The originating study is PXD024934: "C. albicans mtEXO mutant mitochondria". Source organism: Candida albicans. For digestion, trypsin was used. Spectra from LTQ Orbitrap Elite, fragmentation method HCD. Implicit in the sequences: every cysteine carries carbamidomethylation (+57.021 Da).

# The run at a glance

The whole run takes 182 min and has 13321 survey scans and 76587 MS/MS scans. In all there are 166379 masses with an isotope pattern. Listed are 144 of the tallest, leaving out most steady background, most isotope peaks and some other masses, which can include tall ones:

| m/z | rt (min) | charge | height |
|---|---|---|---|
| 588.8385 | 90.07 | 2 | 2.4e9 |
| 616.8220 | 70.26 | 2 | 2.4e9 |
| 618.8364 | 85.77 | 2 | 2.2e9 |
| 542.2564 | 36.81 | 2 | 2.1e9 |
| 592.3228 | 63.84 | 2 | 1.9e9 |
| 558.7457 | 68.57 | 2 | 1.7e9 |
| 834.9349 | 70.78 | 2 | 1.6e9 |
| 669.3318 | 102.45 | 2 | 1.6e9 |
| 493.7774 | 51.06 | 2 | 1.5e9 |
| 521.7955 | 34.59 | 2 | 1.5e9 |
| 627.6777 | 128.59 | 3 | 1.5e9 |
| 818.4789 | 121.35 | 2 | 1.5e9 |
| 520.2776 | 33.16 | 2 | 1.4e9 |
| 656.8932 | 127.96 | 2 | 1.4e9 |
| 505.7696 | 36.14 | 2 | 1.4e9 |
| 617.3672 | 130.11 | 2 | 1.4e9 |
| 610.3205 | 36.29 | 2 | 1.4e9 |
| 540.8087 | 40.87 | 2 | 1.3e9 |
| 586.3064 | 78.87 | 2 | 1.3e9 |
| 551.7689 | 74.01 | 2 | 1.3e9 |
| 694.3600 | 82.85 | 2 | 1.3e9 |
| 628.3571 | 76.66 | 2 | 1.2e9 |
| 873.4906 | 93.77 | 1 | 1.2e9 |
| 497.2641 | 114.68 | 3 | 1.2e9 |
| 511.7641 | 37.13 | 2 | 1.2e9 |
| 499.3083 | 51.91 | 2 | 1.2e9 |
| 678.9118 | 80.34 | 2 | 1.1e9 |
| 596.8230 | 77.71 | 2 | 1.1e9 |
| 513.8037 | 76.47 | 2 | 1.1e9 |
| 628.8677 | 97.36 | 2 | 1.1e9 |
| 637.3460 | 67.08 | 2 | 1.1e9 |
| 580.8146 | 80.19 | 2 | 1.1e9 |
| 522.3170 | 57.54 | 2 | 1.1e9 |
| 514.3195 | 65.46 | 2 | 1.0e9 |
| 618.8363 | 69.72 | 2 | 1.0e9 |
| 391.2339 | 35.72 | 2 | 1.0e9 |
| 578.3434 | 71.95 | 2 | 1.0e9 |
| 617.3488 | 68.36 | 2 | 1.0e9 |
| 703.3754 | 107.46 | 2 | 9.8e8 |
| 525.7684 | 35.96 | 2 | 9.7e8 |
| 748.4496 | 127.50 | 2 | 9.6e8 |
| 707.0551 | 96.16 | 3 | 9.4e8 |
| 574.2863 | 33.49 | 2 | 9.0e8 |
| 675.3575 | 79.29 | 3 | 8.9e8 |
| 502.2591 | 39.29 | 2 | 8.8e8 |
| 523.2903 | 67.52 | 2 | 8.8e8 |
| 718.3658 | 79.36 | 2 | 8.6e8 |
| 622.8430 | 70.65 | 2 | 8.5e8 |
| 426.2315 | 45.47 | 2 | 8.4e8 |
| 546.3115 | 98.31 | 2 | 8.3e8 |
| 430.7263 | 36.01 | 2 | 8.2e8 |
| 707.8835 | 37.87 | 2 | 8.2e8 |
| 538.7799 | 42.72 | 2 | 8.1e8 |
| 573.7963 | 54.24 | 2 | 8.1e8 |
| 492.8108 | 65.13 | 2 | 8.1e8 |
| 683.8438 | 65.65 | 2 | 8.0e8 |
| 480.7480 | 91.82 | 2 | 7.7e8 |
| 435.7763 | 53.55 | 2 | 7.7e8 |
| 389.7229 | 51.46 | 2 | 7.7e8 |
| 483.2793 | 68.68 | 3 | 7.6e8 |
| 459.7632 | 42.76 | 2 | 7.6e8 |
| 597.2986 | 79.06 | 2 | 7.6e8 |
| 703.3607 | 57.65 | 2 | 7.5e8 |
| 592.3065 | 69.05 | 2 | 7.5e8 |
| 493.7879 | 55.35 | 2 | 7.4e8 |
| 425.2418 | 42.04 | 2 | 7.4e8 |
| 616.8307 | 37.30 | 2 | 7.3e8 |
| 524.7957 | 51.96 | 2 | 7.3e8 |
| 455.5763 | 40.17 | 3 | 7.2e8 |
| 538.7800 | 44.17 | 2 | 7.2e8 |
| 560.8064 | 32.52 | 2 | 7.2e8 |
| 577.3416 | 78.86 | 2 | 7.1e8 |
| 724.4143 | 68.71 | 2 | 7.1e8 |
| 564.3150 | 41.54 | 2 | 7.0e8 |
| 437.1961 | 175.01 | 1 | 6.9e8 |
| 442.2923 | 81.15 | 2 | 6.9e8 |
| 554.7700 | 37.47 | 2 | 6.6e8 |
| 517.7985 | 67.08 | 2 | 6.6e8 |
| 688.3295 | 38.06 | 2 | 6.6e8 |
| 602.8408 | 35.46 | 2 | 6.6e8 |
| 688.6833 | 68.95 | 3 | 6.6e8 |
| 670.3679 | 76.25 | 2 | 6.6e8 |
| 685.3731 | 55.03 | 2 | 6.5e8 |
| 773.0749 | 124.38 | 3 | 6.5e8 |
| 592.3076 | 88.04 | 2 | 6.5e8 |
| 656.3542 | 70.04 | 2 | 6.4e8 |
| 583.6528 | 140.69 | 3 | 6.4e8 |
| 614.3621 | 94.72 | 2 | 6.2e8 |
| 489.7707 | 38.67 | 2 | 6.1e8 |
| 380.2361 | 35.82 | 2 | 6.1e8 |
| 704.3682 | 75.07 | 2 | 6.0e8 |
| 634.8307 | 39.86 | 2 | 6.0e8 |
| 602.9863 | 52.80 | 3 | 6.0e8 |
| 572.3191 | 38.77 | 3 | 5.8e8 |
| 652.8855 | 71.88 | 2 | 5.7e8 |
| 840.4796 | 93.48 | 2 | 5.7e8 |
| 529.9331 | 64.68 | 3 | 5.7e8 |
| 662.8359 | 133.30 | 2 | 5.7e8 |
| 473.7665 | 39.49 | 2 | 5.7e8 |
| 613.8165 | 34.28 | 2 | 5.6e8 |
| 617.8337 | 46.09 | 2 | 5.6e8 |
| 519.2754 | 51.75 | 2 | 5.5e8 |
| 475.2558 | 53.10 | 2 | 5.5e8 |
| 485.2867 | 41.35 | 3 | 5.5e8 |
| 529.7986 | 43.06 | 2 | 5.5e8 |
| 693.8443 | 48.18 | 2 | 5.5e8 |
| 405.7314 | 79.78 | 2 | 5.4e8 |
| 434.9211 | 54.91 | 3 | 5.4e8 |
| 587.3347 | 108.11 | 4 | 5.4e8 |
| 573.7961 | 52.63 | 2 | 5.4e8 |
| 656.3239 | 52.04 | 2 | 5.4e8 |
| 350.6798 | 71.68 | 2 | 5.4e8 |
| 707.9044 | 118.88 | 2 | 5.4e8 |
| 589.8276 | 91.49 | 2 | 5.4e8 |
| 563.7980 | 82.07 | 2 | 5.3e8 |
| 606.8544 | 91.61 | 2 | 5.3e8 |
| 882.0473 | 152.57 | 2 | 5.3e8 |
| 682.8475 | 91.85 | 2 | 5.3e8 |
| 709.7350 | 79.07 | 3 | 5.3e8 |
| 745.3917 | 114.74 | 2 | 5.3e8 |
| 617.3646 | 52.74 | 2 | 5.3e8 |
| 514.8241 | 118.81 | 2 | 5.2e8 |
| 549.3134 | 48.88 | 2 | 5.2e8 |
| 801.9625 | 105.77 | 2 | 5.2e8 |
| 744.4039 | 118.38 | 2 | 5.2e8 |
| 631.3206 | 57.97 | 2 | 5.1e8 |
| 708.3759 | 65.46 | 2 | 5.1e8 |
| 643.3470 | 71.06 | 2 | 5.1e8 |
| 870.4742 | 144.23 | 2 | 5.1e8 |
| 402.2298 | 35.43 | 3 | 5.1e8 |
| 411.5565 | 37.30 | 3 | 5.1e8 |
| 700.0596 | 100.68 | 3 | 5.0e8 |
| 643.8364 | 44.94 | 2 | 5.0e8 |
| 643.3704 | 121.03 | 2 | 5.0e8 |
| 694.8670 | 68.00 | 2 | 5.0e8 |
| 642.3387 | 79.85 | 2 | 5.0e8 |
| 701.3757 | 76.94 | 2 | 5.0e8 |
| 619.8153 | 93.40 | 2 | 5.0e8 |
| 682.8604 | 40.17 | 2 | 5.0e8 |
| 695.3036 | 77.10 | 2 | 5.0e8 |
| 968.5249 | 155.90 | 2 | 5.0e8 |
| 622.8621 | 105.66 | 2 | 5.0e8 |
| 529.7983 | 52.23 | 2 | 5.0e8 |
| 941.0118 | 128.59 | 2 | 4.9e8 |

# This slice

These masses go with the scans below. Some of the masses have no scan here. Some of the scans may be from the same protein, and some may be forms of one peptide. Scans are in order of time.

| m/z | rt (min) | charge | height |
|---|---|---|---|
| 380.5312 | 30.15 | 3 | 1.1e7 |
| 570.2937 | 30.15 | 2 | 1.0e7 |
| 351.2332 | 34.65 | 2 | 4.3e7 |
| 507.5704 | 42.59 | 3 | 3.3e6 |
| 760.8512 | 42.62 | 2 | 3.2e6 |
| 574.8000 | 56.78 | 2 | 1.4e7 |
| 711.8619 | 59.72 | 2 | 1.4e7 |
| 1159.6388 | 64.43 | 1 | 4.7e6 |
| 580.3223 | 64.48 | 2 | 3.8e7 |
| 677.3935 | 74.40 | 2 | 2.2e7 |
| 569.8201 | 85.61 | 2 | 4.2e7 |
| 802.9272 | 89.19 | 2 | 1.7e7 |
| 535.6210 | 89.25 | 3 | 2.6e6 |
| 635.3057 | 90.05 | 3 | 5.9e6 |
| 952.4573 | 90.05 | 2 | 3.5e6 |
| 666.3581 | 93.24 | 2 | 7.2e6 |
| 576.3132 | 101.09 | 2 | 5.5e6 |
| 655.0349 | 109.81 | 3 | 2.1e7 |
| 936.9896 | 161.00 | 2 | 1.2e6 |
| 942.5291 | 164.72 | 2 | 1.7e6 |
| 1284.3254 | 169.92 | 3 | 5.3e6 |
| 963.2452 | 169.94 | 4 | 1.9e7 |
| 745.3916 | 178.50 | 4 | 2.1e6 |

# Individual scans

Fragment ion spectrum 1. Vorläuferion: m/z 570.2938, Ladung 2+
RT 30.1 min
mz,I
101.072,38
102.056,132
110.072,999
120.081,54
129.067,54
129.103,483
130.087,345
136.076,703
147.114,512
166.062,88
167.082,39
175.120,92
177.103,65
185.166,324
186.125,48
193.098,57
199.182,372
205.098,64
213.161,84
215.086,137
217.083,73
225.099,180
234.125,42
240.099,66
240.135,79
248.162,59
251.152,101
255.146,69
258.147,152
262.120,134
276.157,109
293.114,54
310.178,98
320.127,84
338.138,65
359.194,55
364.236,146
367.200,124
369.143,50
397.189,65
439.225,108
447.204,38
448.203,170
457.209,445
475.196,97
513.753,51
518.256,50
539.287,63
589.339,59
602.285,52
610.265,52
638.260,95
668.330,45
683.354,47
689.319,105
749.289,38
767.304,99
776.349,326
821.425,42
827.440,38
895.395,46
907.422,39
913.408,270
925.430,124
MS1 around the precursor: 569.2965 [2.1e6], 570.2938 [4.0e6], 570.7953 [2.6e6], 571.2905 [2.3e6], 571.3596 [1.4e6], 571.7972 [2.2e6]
Peptide: IIHSSYYEK, 0.99
From: DUF1776-domain-containing protein (CAALFM_CR06620WA, A0A1D8PT92)
Marked peaks:
immonium E	102.056
immonium H	110.072
y1-H2O	129.103
y1-NH3	130.087
immonium Y	136.076
y1	147.114
a2	199.182
int(HS)	225.099
int(IH)	251.152
y2-H2O	258.147
y2	276.157
int(YE)	293.114
int(SSY-H2O)	320.127
int(SSY)	338.138
b3	364.236
y3	439.225
y7-H2O²⁺	448.203
y7²⁺	457.209
int(HSSY)	475.196
y8²⁺	513.753
y4	602.285
b6-H2O	683.354
y5	689.319
y6	776.349
y7-H2O	895.395
y7	913.408

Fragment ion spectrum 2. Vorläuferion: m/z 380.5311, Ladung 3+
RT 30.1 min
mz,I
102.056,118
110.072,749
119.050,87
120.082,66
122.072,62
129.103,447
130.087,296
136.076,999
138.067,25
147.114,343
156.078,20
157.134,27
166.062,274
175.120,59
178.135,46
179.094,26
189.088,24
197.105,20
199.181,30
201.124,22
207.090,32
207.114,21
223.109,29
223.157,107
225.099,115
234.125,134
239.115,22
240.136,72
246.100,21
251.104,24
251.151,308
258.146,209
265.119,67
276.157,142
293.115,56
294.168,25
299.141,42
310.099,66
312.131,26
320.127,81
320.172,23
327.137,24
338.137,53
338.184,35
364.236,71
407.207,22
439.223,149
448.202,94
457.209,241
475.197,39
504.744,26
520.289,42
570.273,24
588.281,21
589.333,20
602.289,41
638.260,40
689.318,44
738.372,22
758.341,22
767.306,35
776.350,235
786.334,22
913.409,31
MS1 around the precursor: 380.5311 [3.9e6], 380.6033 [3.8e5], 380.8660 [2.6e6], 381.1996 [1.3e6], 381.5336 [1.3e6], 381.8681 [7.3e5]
The same neutral mass as scan 1, at another charge and at about the same time. Recurring here: that scan's y1, y2, y3, y4, y5, y6, y7 and y7²⁺.
Peptide: IIHSSYYEK, 0.99
From: DUF1776-domain-containing protein (CAALFM_CR06620WA, A0A1D8PT92)
Marked peaks:
immonium E	102.056
immonium H	110.072
y1-H2O	129.103
y1-NH3	130.087
immonium Y	136.076
y1	147.114
int(HS-CO)	197.105
a2	199.181
int(HS-H2O)	207.090
int(SY-CO)	223.109
int(IH-CO)	223.157
int(HS)	225.099
int(SY)	251.104
int(IH)	251.151
y2-H2O	258.146
int(YE-CO)	265.119
y2	276.157
int(YE)	293.115
int(YY-CO)	299.141
int(HSS)	312.131
int(SSY-H2O)	320.127
int(IHS-H2O)	320.172
int(YY)	327.137
int(SSY)	338.137
int(IHS)	338.184
b3	364.236
y3	439.223
y7-H2O²⁺	448.202
y7²⁺	457.209
int(HSSY)	475.197
y8-H2O²⁺	504.744
b5-H2O	520.289
y4	602.289
y5	689.318
y6-H2O	758.341
y6	776.350
y7	913.409

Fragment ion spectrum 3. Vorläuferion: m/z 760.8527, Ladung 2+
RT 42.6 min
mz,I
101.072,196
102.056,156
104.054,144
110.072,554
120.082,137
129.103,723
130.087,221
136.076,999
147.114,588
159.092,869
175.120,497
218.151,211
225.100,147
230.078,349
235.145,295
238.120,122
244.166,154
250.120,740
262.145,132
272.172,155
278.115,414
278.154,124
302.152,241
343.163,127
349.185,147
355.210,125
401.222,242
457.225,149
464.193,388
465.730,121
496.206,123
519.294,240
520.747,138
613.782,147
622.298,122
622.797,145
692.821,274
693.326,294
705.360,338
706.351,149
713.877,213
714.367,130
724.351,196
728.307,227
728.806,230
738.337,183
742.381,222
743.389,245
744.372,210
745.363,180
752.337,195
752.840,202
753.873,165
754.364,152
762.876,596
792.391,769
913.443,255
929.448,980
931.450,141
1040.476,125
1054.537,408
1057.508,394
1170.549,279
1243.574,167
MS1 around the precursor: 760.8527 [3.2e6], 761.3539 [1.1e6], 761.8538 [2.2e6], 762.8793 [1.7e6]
Peptide: NYWQHSGEGISSR, 0.99
From: cystathionine gamma-synthase (STR2, A0A1D8PD47)
Marked peaks:
immonium Q	101.072
immonium E	102.056
immonium H	110.072
immonium Y	136.076
immonium W	159.092
y1	175.120
int(HS)	225.100
a2	250.120
b2	278.115
y3	349.185
b3	464.193
y5	519.294
y10-NH3²⁺	520.747
y11-NH3²⁺	613.782
y11²⁺	622.298
y11²⁺ isotope	622.797
y7	705.360
p-NH3²⁺	752.337
p-NH3²⁺ isotope	752.840
y8	792.391
y9	929.448
y10-NH3	1040.476
y10	1057.508

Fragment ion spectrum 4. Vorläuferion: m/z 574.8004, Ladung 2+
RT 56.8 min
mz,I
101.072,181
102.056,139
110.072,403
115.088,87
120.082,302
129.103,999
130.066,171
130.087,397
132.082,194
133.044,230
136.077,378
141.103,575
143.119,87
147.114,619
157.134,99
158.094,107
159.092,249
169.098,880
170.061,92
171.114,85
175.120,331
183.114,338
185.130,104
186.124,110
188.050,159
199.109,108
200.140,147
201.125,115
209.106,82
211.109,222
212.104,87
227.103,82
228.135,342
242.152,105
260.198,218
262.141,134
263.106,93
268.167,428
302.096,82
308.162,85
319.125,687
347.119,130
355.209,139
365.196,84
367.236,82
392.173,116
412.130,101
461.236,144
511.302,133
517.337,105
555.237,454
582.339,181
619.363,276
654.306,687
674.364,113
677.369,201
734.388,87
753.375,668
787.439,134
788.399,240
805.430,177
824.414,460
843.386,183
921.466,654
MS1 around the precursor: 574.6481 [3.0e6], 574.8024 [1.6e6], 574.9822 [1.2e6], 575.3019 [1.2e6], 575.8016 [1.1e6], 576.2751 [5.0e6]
Peptide: LNPAVVYCGR, 0.99
From: DUF1776-domain-containing protein (CAALFM_CR06620WA, A0A1D8PT92)
Marked peaks:
immonium C(cam)	133.044
immonium Y	136.077
y1-NH3	158.094
y1	175.120
a2	200.140
b2-NH3	211.109
b2	228.135
int(PAV)	268.167
b3-NH3	308.162
int(PAVV)	367.236
y3	392.173
y8²⁺	461.236
y4	555.237
y5	654.306
y6	753.375
y7	824.414
y8	921.466

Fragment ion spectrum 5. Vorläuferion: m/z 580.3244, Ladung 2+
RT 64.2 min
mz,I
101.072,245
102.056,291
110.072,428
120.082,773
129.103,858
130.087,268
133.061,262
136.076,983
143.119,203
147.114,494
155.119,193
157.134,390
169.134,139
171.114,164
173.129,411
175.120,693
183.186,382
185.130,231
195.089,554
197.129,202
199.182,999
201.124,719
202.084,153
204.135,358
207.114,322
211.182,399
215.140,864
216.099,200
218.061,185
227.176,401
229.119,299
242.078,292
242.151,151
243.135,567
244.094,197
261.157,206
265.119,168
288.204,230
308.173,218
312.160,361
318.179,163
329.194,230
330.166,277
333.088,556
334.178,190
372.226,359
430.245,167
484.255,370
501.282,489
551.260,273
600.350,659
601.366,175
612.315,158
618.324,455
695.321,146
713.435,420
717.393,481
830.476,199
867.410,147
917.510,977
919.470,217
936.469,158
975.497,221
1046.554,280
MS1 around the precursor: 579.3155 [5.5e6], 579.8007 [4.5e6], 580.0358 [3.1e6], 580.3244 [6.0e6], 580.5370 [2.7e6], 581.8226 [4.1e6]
Peptide: IESLVNSEIR, 0.99
From: DUF1776-domain-containing protein (CAALFM_CR06620WA, A0A1D8PT92)
Marked peaks:
immonium E	102.056
y1	175.120
a2	215.140
b2	243.135
y2	288.204
b3-H2O	312.160
b3	330.166
y5	618.324
y6	717.393
y7	830.476
y8	917.510
y9	1046.554

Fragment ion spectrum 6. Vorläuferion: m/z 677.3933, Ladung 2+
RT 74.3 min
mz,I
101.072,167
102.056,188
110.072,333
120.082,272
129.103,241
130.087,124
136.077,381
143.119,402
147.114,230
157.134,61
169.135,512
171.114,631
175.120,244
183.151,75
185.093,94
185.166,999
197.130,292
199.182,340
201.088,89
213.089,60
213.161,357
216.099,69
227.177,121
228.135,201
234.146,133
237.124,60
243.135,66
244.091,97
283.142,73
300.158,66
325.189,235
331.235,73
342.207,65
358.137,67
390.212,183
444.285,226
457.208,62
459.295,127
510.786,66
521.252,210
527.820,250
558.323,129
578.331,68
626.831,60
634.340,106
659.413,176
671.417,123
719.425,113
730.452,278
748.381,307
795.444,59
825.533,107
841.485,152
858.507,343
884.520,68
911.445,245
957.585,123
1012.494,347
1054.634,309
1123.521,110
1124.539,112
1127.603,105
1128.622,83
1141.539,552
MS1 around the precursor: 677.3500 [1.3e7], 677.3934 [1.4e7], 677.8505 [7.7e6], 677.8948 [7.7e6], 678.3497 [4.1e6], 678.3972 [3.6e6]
Peptide: VAEPVQATVQALK, 0.99
From: DUF1776-domain-containing protein (CAALFM_CR06620WA, A0A1D8PT92)
Marked peaks:
immonium Q	101.072
immonium E	102.056
y1-H2O	129.103
y1-NH3	130.087
a2	143.119
y1	147.114
b2	171.114
b3	300.158
int(PVQ)	325.189
y3	331.235
y4	459.295
y10²⁺	527.820
y6	659.413
y7	730.452
y8-NH3	841.485
y8	858.507
y9	957.585
y10	1054.634
Likely also present: VIETYNLMSQR/2 at m/z 677.35, with y1 175.120, b2 213.161, b3 342.207, y3 390.212, y4 521.252, y5 634.340, y6 748.381, y7 911.445, y8 1012.494, y9 1141.539

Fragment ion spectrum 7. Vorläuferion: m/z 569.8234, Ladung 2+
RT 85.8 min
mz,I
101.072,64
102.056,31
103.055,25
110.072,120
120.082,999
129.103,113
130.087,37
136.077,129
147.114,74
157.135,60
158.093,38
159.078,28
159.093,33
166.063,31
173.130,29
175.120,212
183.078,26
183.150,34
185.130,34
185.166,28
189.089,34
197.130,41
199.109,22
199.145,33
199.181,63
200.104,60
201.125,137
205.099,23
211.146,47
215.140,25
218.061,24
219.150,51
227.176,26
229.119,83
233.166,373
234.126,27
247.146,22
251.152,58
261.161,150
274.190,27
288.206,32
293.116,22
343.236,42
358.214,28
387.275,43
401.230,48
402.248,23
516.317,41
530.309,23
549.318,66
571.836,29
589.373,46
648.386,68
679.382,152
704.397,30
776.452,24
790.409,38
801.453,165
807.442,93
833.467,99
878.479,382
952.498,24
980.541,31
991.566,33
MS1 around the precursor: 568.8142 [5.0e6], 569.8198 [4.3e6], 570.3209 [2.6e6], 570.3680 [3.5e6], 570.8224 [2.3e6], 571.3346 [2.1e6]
Peptide: FIAIDFEKR, 0.25
From: DUF1776-domain-containing protein (CAALFM_CR06620WA, A0A1D8PT92), if the peptide is right
Marked peaks:
immonium E	102.056
immonium F	120.082
int(IA-CO)	157.135
y1-NH3	158.093
y1	175.120
int(IA)	185.130
int(ID-CO)	201.125
int(ID)	229.119
a2	233.166
b2	261.161
y6-NH3	790.409
y6	807.442
y7	878.479
y8	991.566

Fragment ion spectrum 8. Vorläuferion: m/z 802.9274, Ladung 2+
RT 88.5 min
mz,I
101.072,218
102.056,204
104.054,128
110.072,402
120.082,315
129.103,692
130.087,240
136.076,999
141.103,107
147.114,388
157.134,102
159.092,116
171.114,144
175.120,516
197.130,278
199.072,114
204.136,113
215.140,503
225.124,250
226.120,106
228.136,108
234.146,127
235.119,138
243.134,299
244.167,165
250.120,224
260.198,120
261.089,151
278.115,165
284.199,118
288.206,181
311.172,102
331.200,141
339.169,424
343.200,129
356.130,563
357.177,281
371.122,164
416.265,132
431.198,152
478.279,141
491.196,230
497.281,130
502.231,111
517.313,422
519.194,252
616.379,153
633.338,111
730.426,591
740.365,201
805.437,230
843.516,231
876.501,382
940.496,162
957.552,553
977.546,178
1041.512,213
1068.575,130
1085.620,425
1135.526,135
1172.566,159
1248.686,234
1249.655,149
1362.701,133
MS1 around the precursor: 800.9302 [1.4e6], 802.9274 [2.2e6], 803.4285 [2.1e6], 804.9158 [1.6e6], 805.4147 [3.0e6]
Peptide: ELNYQNINVTQIR, 0.99
From: DUF1776-domain-containing protein (CAALFM_CR06620WA, A0A1D8PT92)
Marked peaks:
immonium Q	101.072
a1	102.056
immonium Y	136.076
y1	175.120
a2	215.140
b2-H2O	225.124
int(LN)	228.136
b2	243.134
int(NY-CO)	250.120
int(NY)	278.115
y2	288.206
b3-H2O	339.169
int(TQI)	343.200
b3	357.177
y3	416.265
b4-H2O	502.231
y4	517.313
y5	616.379
y6	730.426
y7	843.516
y8	957.552
y9-NH3	1068.575
y9	1085.620
b10-NH3	1172.566
y10	1248.686
y11	1362.701

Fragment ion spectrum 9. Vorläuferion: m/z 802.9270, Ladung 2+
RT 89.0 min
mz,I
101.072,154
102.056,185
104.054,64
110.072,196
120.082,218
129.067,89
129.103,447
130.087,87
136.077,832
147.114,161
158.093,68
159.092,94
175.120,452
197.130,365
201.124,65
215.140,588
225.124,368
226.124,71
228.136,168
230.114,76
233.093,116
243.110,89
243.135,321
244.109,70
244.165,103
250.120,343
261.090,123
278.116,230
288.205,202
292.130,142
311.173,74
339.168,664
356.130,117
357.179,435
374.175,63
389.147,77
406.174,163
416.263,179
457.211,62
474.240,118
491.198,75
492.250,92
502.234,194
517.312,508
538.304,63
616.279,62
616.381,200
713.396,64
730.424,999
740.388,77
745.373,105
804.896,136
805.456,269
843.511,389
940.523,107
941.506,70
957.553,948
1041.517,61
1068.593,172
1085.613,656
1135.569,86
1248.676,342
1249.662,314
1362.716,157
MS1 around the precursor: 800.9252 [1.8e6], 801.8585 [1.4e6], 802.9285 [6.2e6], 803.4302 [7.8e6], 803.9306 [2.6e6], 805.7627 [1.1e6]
The same precursor as scan 8. The peaks in common include that scan's y4, y5, y6, y7, y8, y9, y10 and y11.
Peptide: ELNYQNINVTQIR, 0.99
From: DUF1776-domain-containing protein (CAALFM_CR06620WA, A0A1D8PT92)
Marked peaks:
immonium Q	101.072
a1	102.056
immonium Y	136.077
y1-NH3	158.093
y1	175.120
int(VT)	201.124
a2	215.140
b2-H2O	225.124
int(LN)	228.136
int(TQ)	230.114
int(QN)	243.110
b2	243.135
int(NY-CO)	250.120
int(NY)	278.116
y2	288.205
int(YQ)	292.130
b3-H2O	339.168
b3	357.179
int(NYQ)	406.174
y3	416.263
b4-H2O	502.234
y4	517.312
y5	616.381
y6-NH3	713.396
y6	730.424
y7	843.511
y8-NH3	940.523
y8	957.553
y9-NH3	1068.593
y9	1085.613
y10	1248.676
y11	1362.716

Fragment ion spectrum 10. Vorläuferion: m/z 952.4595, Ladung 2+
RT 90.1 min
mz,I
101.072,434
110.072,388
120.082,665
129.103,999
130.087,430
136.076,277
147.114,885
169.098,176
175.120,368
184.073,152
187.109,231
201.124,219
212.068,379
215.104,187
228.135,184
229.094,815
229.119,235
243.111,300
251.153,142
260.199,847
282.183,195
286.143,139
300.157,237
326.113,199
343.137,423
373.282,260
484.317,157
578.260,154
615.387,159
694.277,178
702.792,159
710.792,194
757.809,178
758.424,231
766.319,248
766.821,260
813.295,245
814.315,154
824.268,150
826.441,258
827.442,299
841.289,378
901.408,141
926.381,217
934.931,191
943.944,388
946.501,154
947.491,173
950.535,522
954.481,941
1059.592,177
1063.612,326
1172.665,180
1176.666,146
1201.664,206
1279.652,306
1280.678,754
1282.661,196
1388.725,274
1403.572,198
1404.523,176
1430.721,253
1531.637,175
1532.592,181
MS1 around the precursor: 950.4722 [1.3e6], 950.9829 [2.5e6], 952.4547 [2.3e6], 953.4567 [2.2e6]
Peptide: NNNMDDHISTFNQILK, 0.99
From: DUF1776-domain-containing protein (CAALFM_CR06620WA, A0A1D8PT92)
Marked peaks:
immonium Q	101.072
immonium H	110.072
immonium F	120.082
y1-H2O	129.103
y1-NH3	130.087
y1	147.114
int(IS)	201.124
b2-NH3	212.068
b2	229.094
int(NQ)	243.111
int(HI)	251.153
y2	260.199
b3-NH3	326.113
b3	343.137
y3	373.282
y4-NH3	484.317
y5	615.387
b13-NH3²⁺	757.809
b13²⁺	766.319
b13²⁺ isotope	766.821
a7	813.295
b7-NH3	824.268
b7	841.289
p-NH3²⁺	943.944
y8	950.535
y9	1063.612
b12	1403.572
y12	1430.721
b13	1531.637

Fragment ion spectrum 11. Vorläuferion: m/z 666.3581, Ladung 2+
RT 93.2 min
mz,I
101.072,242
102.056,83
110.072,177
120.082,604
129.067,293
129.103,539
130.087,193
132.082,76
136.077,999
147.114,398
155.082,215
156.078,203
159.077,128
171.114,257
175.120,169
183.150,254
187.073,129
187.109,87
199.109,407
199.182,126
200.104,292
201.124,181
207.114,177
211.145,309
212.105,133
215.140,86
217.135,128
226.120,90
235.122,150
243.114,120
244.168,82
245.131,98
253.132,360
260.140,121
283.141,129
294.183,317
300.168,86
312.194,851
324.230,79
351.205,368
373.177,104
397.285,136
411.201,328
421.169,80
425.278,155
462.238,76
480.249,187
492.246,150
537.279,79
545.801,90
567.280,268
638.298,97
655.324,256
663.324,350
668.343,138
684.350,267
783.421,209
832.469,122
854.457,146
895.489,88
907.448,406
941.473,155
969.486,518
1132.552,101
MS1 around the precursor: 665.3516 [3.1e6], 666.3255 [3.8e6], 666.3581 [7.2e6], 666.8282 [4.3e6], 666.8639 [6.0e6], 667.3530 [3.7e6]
Peptide: TPIIPFPNAQPH, 0.90
From: DUF1776-domain-containing protein (CAALFM_CR06620WA, A0A1D8PT92)
Marked peaks:
immonium Q	101.072
immonium H	110.072
immonium F	120.082
y1	156.078
a2	171.114
b2	199.109
y2-H2O	235.122
y2	253.132
int(PNA)	283.141
b3-H2O	294.183
b3	312.194
int(PII)	324.230
a4	397.285
int(PNAQ)	411.201
b4	425.278
int(PFPNAQ)	655.324
y6	663.324
y8	907.448

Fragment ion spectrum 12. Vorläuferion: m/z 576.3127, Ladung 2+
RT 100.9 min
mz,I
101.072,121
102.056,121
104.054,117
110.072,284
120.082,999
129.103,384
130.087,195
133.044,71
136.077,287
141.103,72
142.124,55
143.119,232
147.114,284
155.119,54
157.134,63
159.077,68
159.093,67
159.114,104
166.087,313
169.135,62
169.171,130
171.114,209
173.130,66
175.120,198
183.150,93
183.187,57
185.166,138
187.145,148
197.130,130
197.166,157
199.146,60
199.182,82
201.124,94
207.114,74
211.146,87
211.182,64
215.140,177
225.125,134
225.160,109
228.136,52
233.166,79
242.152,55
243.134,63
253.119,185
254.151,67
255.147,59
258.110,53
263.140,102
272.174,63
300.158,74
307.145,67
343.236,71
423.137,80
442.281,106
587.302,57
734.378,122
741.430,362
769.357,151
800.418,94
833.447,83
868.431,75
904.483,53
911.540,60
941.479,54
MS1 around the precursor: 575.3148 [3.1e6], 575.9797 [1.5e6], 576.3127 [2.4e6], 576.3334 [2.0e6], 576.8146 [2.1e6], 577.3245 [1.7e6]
Peptide: VALVCFDLSK, 0.90
From: Rab family GTPase (YPT53, Q5A2B1)
Marked peaks:
immonium F	120.082
y1-H2O	129.103
y1-NH3	130.087
immonium C(cam)	133.044
a2	143.119
y1	147.114
b2	171.114
y6	769.357
y7	868.431

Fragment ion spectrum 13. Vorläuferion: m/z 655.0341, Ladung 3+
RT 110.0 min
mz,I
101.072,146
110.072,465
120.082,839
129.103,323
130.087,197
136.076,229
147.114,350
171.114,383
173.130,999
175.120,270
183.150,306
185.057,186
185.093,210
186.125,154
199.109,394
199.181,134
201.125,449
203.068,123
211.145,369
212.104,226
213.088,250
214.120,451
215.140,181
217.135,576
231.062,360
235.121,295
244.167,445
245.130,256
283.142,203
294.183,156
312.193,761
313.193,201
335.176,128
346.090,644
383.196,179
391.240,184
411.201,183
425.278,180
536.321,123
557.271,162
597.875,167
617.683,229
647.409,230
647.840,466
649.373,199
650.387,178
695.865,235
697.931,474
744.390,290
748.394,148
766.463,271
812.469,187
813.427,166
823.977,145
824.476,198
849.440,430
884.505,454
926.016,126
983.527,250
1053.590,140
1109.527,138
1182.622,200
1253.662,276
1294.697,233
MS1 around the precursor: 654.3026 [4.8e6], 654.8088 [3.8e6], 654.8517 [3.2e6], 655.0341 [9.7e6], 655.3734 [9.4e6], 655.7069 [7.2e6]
Compared with scan 11, this peptide measures about 631.38 Da heavier. Recurring here: scan 11's b2, b3 and b4. Shifted by that mass: scan 11's y2 to 884.505 (y7 here), y6 to 1294.697 (y11 here).
Peptide: TPIIPFPNAQPHYLNLK, 0.99
From: DUF1776-domain-containing protein (CAALFM_CR06620WA, A0A1D8PT92)
Marked peaks:
immonium Q	101.072
immonium H	110.072
immonium F	120.082
y1-H2O	129.103
y1-NH3	130.087
immonium Y	136.076
y1	147.114
a2	171.114
b2	199.109
y4²⁺	244.167
int(PNA)	283.142
b3-H2O	294.183
b3	312.193
int(PNAQ)	411.201
b4	425.278
y5	650.387
y7	884.505
y11	1294.697

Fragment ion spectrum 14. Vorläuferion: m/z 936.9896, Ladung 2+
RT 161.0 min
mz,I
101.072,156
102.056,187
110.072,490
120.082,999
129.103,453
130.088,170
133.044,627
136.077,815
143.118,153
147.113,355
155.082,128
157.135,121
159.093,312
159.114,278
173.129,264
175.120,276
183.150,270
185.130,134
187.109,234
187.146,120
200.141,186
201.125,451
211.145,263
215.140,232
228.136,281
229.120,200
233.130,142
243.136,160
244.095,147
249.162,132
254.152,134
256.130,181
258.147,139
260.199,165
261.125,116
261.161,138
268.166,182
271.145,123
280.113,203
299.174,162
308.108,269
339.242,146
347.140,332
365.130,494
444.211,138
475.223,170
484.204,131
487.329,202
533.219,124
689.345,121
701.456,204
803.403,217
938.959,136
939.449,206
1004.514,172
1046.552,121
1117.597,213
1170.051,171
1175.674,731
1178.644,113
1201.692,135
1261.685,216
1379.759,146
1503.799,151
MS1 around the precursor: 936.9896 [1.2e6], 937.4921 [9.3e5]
Peptide: SVCFGFPYVDTLNILK, 0.99
From: cystathionine gamma-synthase (STR2, A0A1D8PD47)
Marked peaks:
immonium F	120.082
y1-H2O	129.103
y1-NH3	130.088
immonium C(cam)	133.044
immonium Y	136.077
y1	147.113
a2	159.114
b2	187.109
y2	260.199
b3	347.140
int(CFG)	365.130
int(DTLN)	444.211
int(PYVD)	475.223
y4	487.329
b5-H2O	533.219
y6	701.456
y10	1175.674
y12	1379.759

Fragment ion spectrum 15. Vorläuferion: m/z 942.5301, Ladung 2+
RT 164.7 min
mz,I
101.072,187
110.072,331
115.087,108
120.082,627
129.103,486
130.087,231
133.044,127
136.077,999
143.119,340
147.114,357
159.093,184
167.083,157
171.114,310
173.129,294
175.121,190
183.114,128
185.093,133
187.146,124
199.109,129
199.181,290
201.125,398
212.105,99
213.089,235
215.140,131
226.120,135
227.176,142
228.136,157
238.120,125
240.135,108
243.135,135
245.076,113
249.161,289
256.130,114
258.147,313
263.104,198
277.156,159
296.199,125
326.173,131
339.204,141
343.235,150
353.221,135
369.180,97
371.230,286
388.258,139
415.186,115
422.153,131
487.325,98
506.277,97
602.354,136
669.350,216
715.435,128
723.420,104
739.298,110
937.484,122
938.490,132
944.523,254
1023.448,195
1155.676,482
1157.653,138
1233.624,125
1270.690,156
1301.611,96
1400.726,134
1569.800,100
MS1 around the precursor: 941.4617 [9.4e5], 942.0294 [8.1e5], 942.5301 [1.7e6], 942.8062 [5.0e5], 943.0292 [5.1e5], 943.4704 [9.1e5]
Peptide: ISIGLEDPTELLDVLQK selected as M+1, 0.99
From: cystathionine gamma-synthase (STR2, A0A1D8PD47)
Marked peaks:
immonium Q	101.072
y1-H2O	129.103
y1-NH3	130.087
y1	147.114
a2	173.129
b2-H2O	183.114
b2	201.125
y2-NH3	258.147
b3-H2O	296.199
a4	343.235
b4-H2O	353.221
b4	371.230
y3	388.258
int(GLED)	415.186
y4	487.325
y5	602.354
int(PTELLD)	669.350
y6	715.435
y10	1155.676
y11	1270.690

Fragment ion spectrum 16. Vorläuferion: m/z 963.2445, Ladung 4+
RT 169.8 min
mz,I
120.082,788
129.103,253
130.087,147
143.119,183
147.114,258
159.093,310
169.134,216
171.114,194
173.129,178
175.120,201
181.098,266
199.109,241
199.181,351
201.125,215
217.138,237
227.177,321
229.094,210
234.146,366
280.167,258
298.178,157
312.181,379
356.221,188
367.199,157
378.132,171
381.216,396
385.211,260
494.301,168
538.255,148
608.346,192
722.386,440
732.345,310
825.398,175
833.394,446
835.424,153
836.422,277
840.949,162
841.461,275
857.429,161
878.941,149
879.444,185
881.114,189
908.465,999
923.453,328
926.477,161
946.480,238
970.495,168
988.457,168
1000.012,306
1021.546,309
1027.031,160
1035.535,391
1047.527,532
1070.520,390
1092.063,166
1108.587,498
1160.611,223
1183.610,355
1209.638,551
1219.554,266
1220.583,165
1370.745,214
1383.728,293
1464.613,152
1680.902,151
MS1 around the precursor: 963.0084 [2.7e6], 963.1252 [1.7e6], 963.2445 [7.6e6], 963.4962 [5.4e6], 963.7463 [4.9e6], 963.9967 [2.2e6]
Peptide: LLELTHFDKDIQSESLEALGTNNATSIWNNLFSK selected as M+1, 0.80; else LLELTHFDKDIQSESLEALGTN(deam)NATSIWNNLFSK, 0.10; else LLELTHFDKDIQSESLEALGTNN(deam)ATSIWNNLFSK, 0.05
Deamidation and a 13C precursor both add about 1 Da.
From: DUF1776-domain-containing protein (CAALFM_CR06620WA, A0A1D8PT92)
Marked peaks, taking the likeliest candidate:
immonium F	120.082
y1-H2O	129.103
y1-NH3	130.087
int(LG-CO)	143.119
y1	147.114
immonium W	159.093
int(LG)	171.114
int(SL-CO)	173.129
a2	199.181
int(SL)	201.125
b2	227.177
int(NN)	229.094
y2	234.146
b3	356.221
y3	381.216
y4	494.301
y5	608.346
y6	722.386
y15-NH3²⁺	825.398
b14²⁺	835.424
b15²⁺	878.941
b15²⁺ isotope	879.444
y7	908.465
b16-H2O²⁺	926.477
b17²⁺	1000.012
y8	1021.546
b18²⁺	1035.535
b19²⁺	1092.063
y9	1108.587
y10	1209.638

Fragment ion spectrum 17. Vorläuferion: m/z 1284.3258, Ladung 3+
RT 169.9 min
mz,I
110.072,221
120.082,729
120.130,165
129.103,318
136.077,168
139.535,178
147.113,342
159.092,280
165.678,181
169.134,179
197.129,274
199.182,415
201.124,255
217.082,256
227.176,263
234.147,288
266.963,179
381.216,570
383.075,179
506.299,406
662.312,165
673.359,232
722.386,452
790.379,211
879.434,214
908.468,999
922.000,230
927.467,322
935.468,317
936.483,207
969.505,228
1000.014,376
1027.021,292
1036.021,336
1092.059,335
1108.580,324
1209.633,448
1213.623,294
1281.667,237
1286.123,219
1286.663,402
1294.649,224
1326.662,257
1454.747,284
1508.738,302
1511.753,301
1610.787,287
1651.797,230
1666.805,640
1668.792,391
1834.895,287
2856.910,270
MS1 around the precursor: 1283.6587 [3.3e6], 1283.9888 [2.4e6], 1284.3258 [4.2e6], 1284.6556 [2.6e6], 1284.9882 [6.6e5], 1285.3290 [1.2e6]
Peptide: LLELTHFDKDIQSESLEALGTNNATSIWNNLFSK selected as M+2, 0.80; else LLELTHFDKDIQ(deam)SESLEALGTNNATSIWNNLFSK selected as M+1, 0.10
Deamidation and a 13C precursor both add about 1 Da.
From: DUF1776-domain-containing protein (CAALFM_CR06620WA, A0A1D8PT92)
Marked peaks, taking the likeliest candidate:
immonium H	110.072
immonium F	120.082
y1-H2O	129.103
y1	147.113
immonium W	159.092
a2	199.182
int(SL)	201.124
int(SE)	217.082
b2	227.176
y2	234.147
y3	381.216
y6	722.386
y7	908.468
b16²⁺	935.468
b8	969.505
b17²⁺	1000.014
b18-NH3²⁺	1027.021
b19²⁺	1092.059
y9	1108.580
y10	1209.633
y13	1508.738
y15	1666.805

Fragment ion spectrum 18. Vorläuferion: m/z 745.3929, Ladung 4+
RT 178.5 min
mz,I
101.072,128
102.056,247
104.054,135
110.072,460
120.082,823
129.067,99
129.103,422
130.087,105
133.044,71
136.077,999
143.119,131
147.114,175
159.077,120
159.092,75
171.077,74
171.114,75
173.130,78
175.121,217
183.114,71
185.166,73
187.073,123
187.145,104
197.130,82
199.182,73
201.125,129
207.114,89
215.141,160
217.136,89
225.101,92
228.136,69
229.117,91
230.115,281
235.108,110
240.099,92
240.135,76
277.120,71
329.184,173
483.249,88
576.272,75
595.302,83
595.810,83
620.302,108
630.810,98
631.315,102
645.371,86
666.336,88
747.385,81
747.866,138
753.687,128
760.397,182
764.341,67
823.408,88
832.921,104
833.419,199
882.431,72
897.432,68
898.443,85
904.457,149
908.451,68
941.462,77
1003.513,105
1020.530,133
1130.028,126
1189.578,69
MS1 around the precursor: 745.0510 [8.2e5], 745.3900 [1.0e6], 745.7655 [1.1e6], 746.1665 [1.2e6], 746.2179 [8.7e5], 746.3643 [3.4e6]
Peptide: SIGYVQ(deam)QQDLHLETSTVREALKFSAR selected as M+1, 0.10; else SIGYVQQ(deam)QDLHLETSTVREALKFSAR selected as M+1, 0.05; else SIGYVQQQ(deam)DLHLETSTVREALKFSAR selected as M+1, 0.05; else LKNHQIASPTGSSTQPVAISSNDKPSTGR, 0.05
From: Opaque-specific ABC transporter CDR3 (CDR3, O42690), if the peptide is right
Marked peaks, taking the likeliest candidate:
immonium Q	101.072
immonium E	102.056
immonium H	110.072
immonium F	120.082
immonium Y	136.077
a2	173.130
y1	175.121
b2-H2O	183.114
b2	201.125
b3-H2O	240.135
b6-H2O	631.315
b13-H2O²⁺	747.866
b22³⁺	833.419

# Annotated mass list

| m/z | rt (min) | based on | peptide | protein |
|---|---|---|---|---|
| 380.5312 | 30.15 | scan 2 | IIHSSYYEK | DUF1776-domain-containing protein (A0A1D8PT92) |
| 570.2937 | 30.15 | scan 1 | IIHSSYYEK | DUF1776-domain-containing protein (A0A1D8PT92) |
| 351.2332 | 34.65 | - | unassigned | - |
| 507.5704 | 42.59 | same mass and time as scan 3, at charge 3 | NYWQHSGEGISSR | STR2 |
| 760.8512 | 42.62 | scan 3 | NYWQHSGEGISSR | STR2 |
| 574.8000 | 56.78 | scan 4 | LNPAVVYCGR | DUF1776-domain-containing protein (A0A1D8PT92) |
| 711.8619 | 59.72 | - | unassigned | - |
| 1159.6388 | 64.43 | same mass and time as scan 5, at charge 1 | IESLVNSEIR | DUF1776-domain-containing protein (A0A1D8PT92) |
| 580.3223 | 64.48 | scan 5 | IESLVNSEIR | DUF1776-domain-containing protein (A0A1D8PT92) |
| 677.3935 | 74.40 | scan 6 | VAEPVQATVQALK | DUF1776-domain-containing protein (A0A1D8PT92) |
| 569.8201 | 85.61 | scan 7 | FIAIDFEKR (only a guess) | DUF1776-domain-containing protein (A0A1D8PT92), if the peptide is right |
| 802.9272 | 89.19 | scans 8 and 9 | ELNYQNINVTQIR | DUF1776-domain-containing protein (A0A1D8PT92) |
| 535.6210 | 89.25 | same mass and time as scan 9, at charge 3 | ELNYQNINVTQIR | DUF1776-domain-containing protein (A0A1D8PT92) |
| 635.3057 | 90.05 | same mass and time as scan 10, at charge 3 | NNNMDDHISTFNQILK | DUF1776-domain-containing protein (A0A1D8PT92) |
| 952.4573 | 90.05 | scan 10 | NNNMDDHISTFNQILK | DUF1776-domain-containing protein (A0A1D8PT92) |
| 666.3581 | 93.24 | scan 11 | TPIIPFPNAQPH | DUF1776-domain-containing protein (A0A1D8PT92) |
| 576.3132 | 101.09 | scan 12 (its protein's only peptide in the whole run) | VALVCFDLSK | YPT53 (rests on one peptide) |
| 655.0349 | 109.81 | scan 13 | TPIIPFPNAQPHYLNLK | DUF1776-domain-containing protein (A0A1D8PT92) |
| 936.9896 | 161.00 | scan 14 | SVCFGFPYVDTLNILK | STR2 |
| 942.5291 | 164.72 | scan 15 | ISIGLEDPTELLDVLQK selected as M+1 | STR2 |
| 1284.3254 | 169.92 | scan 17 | LLELTHFDKDIQSESLEALGTNNATSIWNNLFSK selected as M+2 (uncertain) | DUF1776-domain-containing protein (A0A1D8PT92) |
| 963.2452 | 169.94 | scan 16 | LLELTHFDKDIQSESLEALGTNNATSIWNNLFSK selected as M+1 (uncertain) | DUF1776-domain-containing protein (A0A1D8PT92) |
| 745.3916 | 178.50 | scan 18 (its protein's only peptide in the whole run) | SIGYVQ(deam)QQDLHLETSTVREALKFSAR selected as M+1 (only a guess) | CDR3, if the peptide is right (rests on one peptide) |

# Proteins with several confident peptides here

- Scans 1, 2, 4, 5, 6, 8, 9, 10, 11, 13, 16 and 17: 9 peptides of DUF1776-domain-containing protein (CAALFM_CR06620WA, A0A1D8PT92). These scans cover residues 2-14, 31-73, 195-227, 315-327, 344-353 and 417-426 of its 448 residues. Scan 7 may belong here too.
- Scans 3, 14 and 15: 3 peptides of cystathionine gamma-synthase (STR2, A0A1D8PD47). These scans cover residues 139-151, 305-320 and 573-589 of its 595 residues.